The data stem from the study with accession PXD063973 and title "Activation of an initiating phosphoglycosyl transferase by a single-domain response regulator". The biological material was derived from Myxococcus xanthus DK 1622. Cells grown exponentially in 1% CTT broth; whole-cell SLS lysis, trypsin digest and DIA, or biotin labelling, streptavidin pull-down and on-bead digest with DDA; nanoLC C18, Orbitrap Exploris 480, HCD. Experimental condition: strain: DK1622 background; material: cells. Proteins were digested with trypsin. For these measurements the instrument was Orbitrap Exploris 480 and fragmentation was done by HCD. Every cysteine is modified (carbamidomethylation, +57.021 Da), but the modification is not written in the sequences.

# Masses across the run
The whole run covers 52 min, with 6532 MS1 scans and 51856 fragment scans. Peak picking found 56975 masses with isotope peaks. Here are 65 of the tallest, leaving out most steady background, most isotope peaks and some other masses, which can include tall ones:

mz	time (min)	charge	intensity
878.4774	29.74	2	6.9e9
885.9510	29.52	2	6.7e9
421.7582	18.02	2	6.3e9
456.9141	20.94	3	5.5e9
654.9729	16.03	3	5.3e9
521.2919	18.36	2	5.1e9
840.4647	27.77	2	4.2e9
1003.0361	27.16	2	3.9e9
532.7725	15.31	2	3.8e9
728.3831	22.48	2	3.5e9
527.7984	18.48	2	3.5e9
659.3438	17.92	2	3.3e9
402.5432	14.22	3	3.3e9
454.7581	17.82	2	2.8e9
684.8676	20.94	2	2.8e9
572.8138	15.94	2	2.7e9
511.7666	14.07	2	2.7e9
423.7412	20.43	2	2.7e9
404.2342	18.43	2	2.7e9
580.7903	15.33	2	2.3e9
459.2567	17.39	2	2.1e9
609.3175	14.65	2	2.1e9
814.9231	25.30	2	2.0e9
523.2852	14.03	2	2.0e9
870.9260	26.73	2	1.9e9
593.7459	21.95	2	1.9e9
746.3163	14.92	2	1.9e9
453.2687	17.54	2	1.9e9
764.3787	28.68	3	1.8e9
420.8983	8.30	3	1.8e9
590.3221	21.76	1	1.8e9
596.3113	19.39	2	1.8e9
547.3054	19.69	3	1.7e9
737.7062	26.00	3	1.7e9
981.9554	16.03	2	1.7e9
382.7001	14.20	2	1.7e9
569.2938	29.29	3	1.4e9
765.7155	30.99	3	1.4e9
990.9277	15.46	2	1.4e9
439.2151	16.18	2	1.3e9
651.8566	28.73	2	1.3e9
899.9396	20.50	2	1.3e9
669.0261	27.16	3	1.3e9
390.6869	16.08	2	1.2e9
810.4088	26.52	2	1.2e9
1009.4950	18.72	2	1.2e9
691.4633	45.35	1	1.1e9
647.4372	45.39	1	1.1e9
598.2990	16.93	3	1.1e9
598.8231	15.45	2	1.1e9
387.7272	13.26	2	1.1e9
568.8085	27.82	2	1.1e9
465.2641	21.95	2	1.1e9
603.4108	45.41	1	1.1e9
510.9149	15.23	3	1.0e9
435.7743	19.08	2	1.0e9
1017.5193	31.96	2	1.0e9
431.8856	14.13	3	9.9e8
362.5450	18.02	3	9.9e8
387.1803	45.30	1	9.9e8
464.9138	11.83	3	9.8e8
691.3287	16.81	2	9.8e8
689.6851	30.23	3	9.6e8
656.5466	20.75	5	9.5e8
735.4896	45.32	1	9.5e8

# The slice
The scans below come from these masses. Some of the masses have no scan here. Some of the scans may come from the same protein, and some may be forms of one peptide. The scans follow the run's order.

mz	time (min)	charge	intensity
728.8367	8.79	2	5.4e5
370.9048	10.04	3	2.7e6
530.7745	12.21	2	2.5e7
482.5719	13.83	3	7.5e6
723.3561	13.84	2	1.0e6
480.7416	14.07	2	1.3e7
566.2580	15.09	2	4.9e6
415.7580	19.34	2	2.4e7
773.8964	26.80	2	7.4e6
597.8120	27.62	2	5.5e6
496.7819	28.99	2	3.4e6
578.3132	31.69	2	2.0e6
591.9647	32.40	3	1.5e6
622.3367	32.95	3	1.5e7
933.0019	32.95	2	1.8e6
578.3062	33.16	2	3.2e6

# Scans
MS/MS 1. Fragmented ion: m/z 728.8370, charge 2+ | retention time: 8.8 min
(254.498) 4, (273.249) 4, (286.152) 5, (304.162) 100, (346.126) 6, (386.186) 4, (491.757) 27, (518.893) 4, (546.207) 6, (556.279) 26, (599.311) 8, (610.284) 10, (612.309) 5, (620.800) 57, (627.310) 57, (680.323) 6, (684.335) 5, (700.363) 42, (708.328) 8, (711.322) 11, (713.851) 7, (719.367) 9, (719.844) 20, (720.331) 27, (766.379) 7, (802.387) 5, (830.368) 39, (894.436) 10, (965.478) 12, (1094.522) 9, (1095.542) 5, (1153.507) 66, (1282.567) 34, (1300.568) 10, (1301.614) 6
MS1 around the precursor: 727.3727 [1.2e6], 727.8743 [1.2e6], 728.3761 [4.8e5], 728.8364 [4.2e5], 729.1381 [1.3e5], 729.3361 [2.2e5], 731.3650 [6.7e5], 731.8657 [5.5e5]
ID: SEEEAQRPPEER
Probability correct: 0.99
From: Ribosomal protein S1 family protein (MXAN_3559, Q1D6H1)
Peak annotations: y2-H2O 286.152, y2 304.162, b3 346.126, y8(2+) 491.757, b5 546.207, y9(2+) 556.279, y5-NH3 610.284, y10(2+) 620.800, y5 627.310, precursor-NH3(2+) 720.331, y6-NH3 766.379, b7 830.368, y7-NH3 894.436, y8-NH3 965.478, y9-NH3 1094.522, b10 1153.507, b11 1282.567

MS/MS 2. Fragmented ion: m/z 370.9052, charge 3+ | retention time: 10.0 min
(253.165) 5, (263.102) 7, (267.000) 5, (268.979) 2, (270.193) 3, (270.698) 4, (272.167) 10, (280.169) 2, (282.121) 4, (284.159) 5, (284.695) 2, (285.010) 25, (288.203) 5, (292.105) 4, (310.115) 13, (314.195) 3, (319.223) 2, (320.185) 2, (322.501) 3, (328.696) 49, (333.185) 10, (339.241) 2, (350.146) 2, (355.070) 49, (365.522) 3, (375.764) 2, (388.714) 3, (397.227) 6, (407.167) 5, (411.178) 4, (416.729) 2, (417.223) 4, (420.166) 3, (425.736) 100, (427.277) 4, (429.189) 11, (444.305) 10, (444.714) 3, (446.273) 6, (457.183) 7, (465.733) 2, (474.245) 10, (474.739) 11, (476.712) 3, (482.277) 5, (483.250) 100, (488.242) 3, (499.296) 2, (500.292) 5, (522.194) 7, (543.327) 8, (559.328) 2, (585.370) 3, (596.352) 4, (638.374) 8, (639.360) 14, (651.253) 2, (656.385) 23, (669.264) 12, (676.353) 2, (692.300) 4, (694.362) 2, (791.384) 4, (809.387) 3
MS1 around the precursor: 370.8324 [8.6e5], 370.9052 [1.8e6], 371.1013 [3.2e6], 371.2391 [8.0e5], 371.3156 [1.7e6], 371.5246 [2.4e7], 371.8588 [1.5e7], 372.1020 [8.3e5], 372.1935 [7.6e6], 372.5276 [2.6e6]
ID: TKKPLPIGTR
Probability correct: 0.90
From: PilZ domain-containing protein (MXAN_2528, Q1D9C6)
Peak annotations: y5(2+) 272.167, b5(2+) 284.695, y3 333.185, y4 446.273, y5 543.327
Probable second peptide in the scan: FDGHPDLRR (3+, m/z 371.52): b2 263.102, y3 444.305, b4 457.183, y5 656.385, b6 669.264

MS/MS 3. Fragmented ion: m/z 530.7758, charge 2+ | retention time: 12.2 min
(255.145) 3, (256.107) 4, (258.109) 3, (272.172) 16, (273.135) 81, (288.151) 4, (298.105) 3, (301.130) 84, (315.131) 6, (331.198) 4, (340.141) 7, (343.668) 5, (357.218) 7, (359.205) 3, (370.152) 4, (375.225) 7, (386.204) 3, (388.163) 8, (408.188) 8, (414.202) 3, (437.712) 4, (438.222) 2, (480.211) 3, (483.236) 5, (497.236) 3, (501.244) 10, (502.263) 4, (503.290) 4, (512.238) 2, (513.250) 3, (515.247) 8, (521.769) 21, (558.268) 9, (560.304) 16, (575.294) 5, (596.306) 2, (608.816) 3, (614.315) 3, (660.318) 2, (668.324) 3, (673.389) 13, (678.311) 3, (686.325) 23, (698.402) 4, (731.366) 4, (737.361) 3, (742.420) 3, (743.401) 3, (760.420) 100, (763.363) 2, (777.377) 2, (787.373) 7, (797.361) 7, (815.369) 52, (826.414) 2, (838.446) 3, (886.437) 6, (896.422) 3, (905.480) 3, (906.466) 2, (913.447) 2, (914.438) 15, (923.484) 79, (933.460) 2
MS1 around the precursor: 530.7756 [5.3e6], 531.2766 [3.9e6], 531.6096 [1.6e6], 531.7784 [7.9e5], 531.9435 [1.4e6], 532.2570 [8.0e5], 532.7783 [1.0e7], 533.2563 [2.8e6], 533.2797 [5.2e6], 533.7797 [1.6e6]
ID: HYSLGQEVK
Probability correct: 0.99
From: Ribosomal protein S1 family protein (MXAN_3559, Q1D6H1)
Peak annotations: int. QE 258.109, a2 273.135, b2 301.130, int. GQE 315.131, b6(2+) 343.668, b3-H2O 370.152, y3 375.225, int. SLGQ 386.204, b3 388.163, b7(2+) 408.188, int. GQEV 414.202, b4-H2O 483.236, b4 501.244, precursor-H2O(2+) 521.769, b5 558.268, y5 560.304, y6 673.389, b6 686.325, y7-NH3 743.401, y7 760.420, a7 787.373, b7-H2O 797.361, b7 815.369, a8 886.437, b8-H2O 896.422, y8-H2O 905.480, y8-NH3 906.466, b8 914.438, y8 923.484

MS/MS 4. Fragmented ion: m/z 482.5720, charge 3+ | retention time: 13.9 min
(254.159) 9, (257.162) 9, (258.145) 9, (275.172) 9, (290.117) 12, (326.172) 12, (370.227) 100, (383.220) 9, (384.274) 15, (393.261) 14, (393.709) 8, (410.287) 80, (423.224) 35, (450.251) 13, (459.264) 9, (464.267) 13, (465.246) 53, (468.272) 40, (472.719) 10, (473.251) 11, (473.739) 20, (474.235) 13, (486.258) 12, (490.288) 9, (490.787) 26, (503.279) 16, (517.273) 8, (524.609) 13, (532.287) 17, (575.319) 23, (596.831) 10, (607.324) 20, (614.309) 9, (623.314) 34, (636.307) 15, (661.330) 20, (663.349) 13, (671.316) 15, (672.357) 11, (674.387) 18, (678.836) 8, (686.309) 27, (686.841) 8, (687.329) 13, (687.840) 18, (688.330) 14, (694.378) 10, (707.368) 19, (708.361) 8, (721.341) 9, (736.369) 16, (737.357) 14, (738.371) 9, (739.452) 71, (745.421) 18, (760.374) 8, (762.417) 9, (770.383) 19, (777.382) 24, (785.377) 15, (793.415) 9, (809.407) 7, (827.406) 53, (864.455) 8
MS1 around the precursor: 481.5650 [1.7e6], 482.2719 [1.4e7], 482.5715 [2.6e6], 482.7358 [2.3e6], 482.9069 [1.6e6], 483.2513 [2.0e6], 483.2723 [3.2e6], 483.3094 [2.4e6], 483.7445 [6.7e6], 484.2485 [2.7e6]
ID: AEERAEVEAWQK
Probability correct: 0.90
From: Ribosomal protein S1 family protein (MXAN_3559, Q1D6H1)
Peak annotations: y2-H2O 257.162, y2-NH3 258.145, y2 275.172, y4 532.287, y10-H2O(2+) 614.309, y10(2+) 623.314, y5 661.330, y11-H2O(2+) 678.836, b6 686.309, y11(2+) 687.840, b7 785.377

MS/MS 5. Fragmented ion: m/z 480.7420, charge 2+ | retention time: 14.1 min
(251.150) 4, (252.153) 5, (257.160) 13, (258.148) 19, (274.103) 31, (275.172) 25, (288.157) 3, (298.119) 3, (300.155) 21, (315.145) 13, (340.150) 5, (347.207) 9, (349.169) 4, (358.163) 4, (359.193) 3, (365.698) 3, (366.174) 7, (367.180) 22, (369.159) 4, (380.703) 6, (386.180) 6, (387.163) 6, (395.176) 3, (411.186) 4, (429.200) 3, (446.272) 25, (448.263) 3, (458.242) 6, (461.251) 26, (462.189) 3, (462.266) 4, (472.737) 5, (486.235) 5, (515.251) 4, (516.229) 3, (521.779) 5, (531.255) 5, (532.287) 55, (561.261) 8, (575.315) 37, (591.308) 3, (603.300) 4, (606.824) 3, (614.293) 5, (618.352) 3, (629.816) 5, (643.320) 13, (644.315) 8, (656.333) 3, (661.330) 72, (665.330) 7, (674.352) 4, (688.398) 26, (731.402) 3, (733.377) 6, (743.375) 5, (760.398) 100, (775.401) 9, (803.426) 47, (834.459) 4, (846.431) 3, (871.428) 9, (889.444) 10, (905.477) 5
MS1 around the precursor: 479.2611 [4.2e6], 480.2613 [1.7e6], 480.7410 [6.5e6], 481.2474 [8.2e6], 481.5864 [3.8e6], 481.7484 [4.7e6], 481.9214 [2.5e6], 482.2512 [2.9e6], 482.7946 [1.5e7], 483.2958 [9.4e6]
Relative to scan 4, this peptide measures about 485.22 Da lighter. Recurring here: scan 4's y2, y4 and y5. Moved by the same mass, divided by the ion's charge: scan 4's b7 to 300.155 (b3 here), y10(2+) to 380.703 (y6(2+) here).
ID: AEVEAWQK
Probability correct: 0.99
From: Ribosomal protein S1 family protein (MXAN_3559, Q1D6H1)
Peak annotations: y2-H2O 257.160, y2-NH3 258.148, y2 275.172, b3 300.155, int. WQ 315.145, int. EVE-H2O 340.150, int. EVE 358.163, y6(2+) 380.703, int. AWQ 386.180, int. EAW 387.163, b4-H2O 411.186, b4 429.200, y3 461.251, int. VEAW 486.235, y4 532.287, y5-H2O 643.320, y5 661.330, y6-NH3 743.375, y6 760.398, y7-H2O 871.428, y7 889.444

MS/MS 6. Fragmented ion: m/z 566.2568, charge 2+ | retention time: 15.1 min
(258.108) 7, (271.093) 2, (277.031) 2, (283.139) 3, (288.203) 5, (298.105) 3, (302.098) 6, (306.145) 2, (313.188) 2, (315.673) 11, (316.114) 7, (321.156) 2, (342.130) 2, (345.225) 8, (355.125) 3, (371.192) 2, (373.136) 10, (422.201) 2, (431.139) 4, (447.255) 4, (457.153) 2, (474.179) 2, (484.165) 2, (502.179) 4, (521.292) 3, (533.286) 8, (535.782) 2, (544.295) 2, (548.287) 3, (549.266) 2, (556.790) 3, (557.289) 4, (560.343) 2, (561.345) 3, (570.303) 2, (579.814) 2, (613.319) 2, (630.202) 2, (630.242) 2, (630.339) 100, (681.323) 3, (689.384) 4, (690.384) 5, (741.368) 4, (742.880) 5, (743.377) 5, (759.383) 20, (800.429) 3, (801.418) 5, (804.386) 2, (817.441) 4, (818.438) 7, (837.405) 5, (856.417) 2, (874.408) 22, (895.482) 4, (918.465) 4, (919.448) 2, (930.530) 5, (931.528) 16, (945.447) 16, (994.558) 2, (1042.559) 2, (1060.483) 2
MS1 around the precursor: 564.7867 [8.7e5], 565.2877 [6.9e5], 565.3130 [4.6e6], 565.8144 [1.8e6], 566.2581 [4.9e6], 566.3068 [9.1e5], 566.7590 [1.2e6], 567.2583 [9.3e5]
ID: ADADEPGMGIR
Probability correct: 0.99
From: PilZ domain-containing protein (MXAN_2528, Q1D9C6)
Peak annotations: b3 258.108, y2 288.203, int. ADE-H2O 298.105, int. DAD 302.098, y6(2+) 315.673, int. ADE 316.114, int. DEP 342.130, y3 345.225, b4-H2O 355.125, y7-H2O(2+) 371.192, b4 373.136, int. DADE 431.139, b5-H2O 484.165, b5 502.179, y5 533.286, y6-NH3 613.319, y6 630.339, y7-H2O 741.368, y7 759.383, y8 874.408, y9 945.447

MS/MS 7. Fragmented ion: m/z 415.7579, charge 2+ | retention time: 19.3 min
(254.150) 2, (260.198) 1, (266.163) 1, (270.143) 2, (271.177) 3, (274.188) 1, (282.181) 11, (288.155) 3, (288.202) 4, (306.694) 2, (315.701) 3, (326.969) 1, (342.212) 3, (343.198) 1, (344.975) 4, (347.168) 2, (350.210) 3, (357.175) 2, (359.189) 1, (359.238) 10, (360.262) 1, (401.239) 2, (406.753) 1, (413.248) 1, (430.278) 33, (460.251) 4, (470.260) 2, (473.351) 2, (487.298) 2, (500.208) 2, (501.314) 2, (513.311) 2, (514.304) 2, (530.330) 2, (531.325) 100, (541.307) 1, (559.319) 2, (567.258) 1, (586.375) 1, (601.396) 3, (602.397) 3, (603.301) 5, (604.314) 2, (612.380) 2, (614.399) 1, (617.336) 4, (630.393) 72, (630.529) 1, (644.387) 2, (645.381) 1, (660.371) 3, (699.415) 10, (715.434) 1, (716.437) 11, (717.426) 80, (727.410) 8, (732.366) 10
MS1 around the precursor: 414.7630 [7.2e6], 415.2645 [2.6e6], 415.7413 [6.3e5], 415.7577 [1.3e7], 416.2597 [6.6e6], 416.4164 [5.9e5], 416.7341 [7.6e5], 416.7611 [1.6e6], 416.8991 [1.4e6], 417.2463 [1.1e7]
ID: LSVTAAIR
Probability correct: 0.99
From: Ribosomal protein S1 family protein (MXAN_3559, Q1D6H1)
Peak annotations: y5(2+) 266.163, int. SVT-H2O 270.143, y2-NH3 271.177, b3-H2O 282.181, int. SVT 288.155, y2 288.202, y6-H2O(2+) 306.694, y6(2+) 315.701, y3-NH3 342.212, int. VTAA 343.198, y7-H2O(2+) 350.210, y3 359.238, b4 401.239, precursor-H2O(2+) 406.753, y4-NH3 413.248, y4 430.278, y5-H2O 513.311, y5 531.325, y6-H2O 612.380, y6 630.393, y7-H2O 699.415, y7 717.426

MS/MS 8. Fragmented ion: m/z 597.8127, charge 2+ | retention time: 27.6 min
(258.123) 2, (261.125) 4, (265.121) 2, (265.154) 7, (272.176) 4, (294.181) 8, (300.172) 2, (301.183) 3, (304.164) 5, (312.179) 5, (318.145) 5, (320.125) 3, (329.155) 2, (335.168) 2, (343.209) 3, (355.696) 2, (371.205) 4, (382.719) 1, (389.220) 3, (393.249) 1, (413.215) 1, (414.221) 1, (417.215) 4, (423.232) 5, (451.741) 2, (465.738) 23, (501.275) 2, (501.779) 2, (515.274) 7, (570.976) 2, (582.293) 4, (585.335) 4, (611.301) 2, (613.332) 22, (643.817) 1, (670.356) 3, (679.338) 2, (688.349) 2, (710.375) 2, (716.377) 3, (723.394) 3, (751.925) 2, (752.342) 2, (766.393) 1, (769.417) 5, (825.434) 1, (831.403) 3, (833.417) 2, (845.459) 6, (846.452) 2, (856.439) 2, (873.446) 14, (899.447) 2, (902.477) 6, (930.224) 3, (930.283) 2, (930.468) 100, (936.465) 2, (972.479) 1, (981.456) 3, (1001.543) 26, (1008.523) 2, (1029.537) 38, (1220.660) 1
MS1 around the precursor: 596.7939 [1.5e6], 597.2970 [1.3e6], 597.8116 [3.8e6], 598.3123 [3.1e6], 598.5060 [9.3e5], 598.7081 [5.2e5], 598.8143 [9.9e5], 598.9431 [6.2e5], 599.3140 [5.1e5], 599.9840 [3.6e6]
ID: VDRIEPYGVF
Probability correct: 0.99
From: Ribosomal protein S1 family protein (MXAN_3559, Q1D6H1)
Peak annotations: int. PY 261.125, y2 265.154, y3-H2O 304.164, int. PYG 318.145, a3 343.209, b6(2+) 355.696, b3 371.205, int. PYGV 417.215, b8(2+) 465.738, b9(2+) 515.274, y5 582.293, a5 585.335, b5 613.332, b7 873.446, a8 902.477, b8 930.468, a9 1001.543, b9 1029.537

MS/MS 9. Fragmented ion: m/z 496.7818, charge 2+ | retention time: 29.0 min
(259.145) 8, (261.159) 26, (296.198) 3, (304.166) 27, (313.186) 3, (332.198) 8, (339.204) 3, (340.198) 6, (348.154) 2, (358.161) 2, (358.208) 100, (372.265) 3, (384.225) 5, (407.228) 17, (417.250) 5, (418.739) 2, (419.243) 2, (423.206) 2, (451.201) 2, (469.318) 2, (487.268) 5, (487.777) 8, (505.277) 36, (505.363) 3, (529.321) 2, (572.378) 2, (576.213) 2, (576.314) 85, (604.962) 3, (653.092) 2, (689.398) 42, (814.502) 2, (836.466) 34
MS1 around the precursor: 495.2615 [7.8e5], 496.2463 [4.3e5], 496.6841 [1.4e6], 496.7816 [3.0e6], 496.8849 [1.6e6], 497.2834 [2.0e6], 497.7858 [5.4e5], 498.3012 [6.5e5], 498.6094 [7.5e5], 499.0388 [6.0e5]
ID: GVFLAFPGGK
Probability correct: 0.99
From: Ribosomal protein S1 family protein (MXAN_3559, Q1D6H1)
Peak annotations: y3 261.159, b3 304.166, int. FLA 332.198, y4-H2O 340.198, y4 358.208, b4 417.250, y8(2+) 418.739, y8(2+) isotope 419.243, precursor-H2O(2+) 487.777, y5 505.277, y6 576.314, y7 689.398, y8 836.466

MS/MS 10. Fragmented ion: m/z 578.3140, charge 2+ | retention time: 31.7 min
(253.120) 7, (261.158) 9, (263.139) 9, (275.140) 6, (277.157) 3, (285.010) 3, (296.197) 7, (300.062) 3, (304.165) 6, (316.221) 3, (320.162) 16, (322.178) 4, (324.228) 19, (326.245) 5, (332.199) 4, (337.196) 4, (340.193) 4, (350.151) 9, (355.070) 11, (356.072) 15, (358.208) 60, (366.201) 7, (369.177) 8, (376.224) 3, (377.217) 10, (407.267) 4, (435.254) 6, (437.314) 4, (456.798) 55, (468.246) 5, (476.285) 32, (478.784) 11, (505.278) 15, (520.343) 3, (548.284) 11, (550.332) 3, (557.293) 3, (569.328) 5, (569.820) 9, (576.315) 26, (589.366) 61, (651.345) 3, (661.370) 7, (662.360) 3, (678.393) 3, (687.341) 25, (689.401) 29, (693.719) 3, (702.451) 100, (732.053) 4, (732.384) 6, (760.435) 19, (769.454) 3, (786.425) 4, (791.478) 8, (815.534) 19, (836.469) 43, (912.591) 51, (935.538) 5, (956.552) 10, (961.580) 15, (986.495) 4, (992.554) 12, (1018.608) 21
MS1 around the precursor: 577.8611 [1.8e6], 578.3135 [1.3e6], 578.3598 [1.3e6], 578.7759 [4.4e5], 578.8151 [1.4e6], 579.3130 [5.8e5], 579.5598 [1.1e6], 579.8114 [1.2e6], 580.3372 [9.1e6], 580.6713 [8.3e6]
Relative to scan 9, the neutral mass is about 163.06 Da heavier. Recurring here: scan 9's y3, y4, y5, y6, y7 and y8.
ID: YGVFLAFPGGK
Probability correct: 0.99
From: Ribosomal protein S1 family protein (MXAN_3559, Q1D6H1)
Peak annotations: y3 261.158, int. GVF 304.165, b3 320.162, int. FLA 332.199, y4 358.208, y5 505.278, y6 576.315, b6 651.345, y7 689.401, y8 836.469, y9 935.538, y10 992.554

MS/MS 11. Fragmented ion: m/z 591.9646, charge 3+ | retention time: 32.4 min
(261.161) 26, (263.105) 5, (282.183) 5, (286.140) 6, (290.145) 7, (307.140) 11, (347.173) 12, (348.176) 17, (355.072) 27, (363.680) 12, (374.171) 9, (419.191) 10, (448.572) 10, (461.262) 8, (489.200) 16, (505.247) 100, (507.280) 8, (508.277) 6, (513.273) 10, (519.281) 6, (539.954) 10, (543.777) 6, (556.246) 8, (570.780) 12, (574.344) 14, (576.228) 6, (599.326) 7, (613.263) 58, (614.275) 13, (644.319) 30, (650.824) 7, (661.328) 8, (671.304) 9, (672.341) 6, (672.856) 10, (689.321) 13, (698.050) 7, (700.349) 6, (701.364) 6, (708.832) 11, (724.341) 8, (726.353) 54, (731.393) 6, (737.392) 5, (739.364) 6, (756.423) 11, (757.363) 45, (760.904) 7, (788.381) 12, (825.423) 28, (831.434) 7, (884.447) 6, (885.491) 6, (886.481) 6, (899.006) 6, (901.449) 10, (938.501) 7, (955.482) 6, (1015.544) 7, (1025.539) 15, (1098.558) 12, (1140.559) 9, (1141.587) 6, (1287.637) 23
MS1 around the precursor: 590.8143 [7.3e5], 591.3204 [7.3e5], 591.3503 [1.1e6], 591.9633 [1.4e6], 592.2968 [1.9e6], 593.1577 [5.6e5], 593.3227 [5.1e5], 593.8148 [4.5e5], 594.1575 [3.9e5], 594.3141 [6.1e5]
ID: FLPEFDSLVLGHEDR
Probability correct: 0.99
From: Winged helix DNA-binding domain-containing protein (MXAN_3125, Q1D7P5)
Peak annotations: b2 261.161, int. FD 263.105, y2 290.145, y5(2+) 307.140, y6(2+) 363.680, int. PEF 374.171, y3 419.191, int. PEFD 489.200, y13(3+) 505.247, y9(2+) 513.273, y4 556.246, y10(2+) 570.780, int. PEFDS 576.228, y5 613.263, y11(2+) 644.319, y12(2+) 708.832, y6 726.353, y13(2+) 757.363, y7 825.423, y8 938.501, y9 1025.539, y10 1140.559, y11 1287.637

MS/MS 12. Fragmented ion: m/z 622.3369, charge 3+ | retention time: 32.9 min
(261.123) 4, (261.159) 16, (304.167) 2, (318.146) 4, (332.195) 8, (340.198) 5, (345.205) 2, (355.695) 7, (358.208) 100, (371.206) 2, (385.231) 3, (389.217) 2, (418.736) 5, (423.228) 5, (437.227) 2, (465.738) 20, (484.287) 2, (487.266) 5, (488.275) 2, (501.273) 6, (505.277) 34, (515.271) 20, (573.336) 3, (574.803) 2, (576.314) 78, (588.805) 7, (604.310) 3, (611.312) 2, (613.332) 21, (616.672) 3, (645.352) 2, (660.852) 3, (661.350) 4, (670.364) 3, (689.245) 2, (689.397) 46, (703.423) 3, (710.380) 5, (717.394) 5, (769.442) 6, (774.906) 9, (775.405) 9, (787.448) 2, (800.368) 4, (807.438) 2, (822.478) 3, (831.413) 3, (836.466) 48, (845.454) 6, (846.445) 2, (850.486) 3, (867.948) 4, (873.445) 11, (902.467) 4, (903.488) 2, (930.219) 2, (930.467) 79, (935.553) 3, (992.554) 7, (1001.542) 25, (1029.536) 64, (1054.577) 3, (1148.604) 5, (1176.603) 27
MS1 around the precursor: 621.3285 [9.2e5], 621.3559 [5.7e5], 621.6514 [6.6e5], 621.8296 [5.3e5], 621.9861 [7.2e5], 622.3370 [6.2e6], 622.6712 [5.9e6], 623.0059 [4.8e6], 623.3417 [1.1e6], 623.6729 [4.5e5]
Compared with scan 8, the neutral mass is about 670.38 Da heavier. Shared peaks include scan 8's b3, b5, b6(2+), b7, b8, b8(2+), b9 and b9(2+).
ID: VDRIEPYGVFLAFPGGK
Probability correct: 0.99
From: Ribosomal protein S1 family protein (MXAN_3559, Q1D6H1)
Peak annotations: int. PY 261.123, y3 261.159, int. GVF 304.167, int. PYG 318.146, int. FLA 332.195, y4-H2O 340.198, y7(2+) 345.205, b6(2+) 355.695, y4 358.208, b3 371.206, y8(2+) 418.736, b7(2+) 437.227, b8(2+) 465.738, b4 484.287, y5 505.277, b9(2+) 515.271, y6 576.314, b10(2+) 588.805, b5 613.332, b11(2+) 645.352, y7 689.397, b6 710.380, y8 836.466, a7 845.454, b7 873.445, a8 902.467, b8 930.467, y10 992.554, a9 1001.542, b9 1029.536, a10 1148.604, b10 1176.603

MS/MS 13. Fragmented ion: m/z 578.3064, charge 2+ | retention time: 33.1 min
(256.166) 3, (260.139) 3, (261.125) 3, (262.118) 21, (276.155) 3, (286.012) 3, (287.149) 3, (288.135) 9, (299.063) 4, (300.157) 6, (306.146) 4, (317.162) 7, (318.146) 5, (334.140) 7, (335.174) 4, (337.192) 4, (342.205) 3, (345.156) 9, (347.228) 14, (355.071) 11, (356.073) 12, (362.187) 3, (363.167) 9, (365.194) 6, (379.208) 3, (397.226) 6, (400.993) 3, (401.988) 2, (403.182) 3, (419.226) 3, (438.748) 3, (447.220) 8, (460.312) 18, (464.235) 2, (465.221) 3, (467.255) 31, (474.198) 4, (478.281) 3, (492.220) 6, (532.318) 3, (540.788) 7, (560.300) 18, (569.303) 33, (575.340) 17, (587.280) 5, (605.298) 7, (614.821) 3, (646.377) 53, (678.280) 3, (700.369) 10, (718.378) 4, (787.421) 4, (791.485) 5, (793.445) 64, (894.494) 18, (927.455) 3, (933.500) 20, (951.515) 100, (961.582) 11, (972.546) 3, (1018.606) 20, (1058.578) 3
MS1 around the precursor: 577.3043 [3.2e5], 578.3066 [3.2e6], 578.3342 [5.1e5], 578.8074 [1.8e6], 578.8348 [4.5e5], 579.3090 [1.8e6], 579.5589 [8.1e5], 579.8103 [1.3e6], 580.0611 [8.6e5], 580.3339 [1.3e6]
ID: GFGTFADLLSK
Probability correct: 0.99
From: Ribosomal protein S1 family protein (MXAN_3559, Q1D6H1)
Peak annotations: b3 262.118, int. FGT-H2O 288.135, int. ADL 300.157, int. FGT 306.146, int. FAD 334.140, a4 335.174, int. DLL 342.205, b4-H2O 345.156, y3 347.228, b4 363.167, y7(2+) 397.226, y8-H2O(2+) 438.748, y4 460.312, y9-H2O(2+) 467.255, b5-H2O 492.220, y10-H2O(2+) 540.788, precursor-H2O(2+) 569.303, y5 575.340, y6 646.377, y7 793.445, y8 894.494, y9-H2O 933.500, y9 951.515

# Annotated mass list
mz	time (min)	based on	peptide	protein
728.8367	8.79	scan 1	SEEEAQRPPEER	Ribosomal protein S1 family protein (Q1D6H1)
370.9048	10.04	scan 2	TKKPLPIGTR	PilZ domain-containing protein (Q1D9C6)
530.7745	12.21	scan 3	HYSLGQEVK	Ribosomal protein S1 family protein (Q1D6H1)
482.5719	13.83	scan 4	AEERAEVEAWQK	Ribosomal protein S1 family protein (Q1D6H1)
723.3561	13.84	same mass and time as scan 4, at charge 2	AEERAEVEAWQK	Ribosomal protein S1 family protein (Q1D6H1)
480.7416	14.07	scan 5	AEVEAWQK	Ribosomal protein S1 family protein (Q1D6H1)
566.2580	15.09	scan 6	ADADEPGMGIR	PilZ domain-containing protein (Q1D9C6)
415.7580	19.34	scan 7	LSVTAAIR	Ribosomal protein S1 family protein (Q1D6H1)
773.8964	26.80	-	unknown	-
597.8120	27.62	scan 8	VDRIEPYGVF	Ribosomal protein S1 family protein (Q1D6H1)
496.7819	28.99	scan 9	GVFLAFPGGK	Ribosomal protein S1 family protein (Q1D6H1)
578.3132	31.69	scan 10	YGVFLAFPGGK	Ribosomal protein S1 family protein (Q1D6H1)
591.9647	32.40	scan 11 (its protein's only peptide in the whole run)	FLPEFDSLVLGHEDR	Winged helix DNA-binding domain-containing protein (Q1D7P5) (rests on one peptide)
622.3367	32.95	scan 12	VDRIEPYGVFLAFPGGK	Ribosomal protein S1 family protein (Q1D6H1)
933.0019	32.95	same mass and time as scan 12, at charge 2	VDRIEPYGVFLAFPGGK	Ribosomal protein S1 family protein (Q1D6H1)
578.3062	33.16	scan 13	GFGTFADLLSK	Ribosomal protein S1 family protein (Q1D6H1)

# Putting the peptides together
- Scans 1, 3, 4, 5, 7, 8, 9, 10, 12 and 13: 10 peptides of Ribosomal protein S1 family protein (MXAN_3559, Q1D6H1). These scans cover residues 409-420, 448-464, 483-491, 505-524 and 535-545 of its 548 residues.
- Scans 2 and 6: 2 peptides of PilZ domain-containing protein (MXAN_2528, Q1D9C6). These scans cover residues 47-56 and 81-91 of its 132 residues.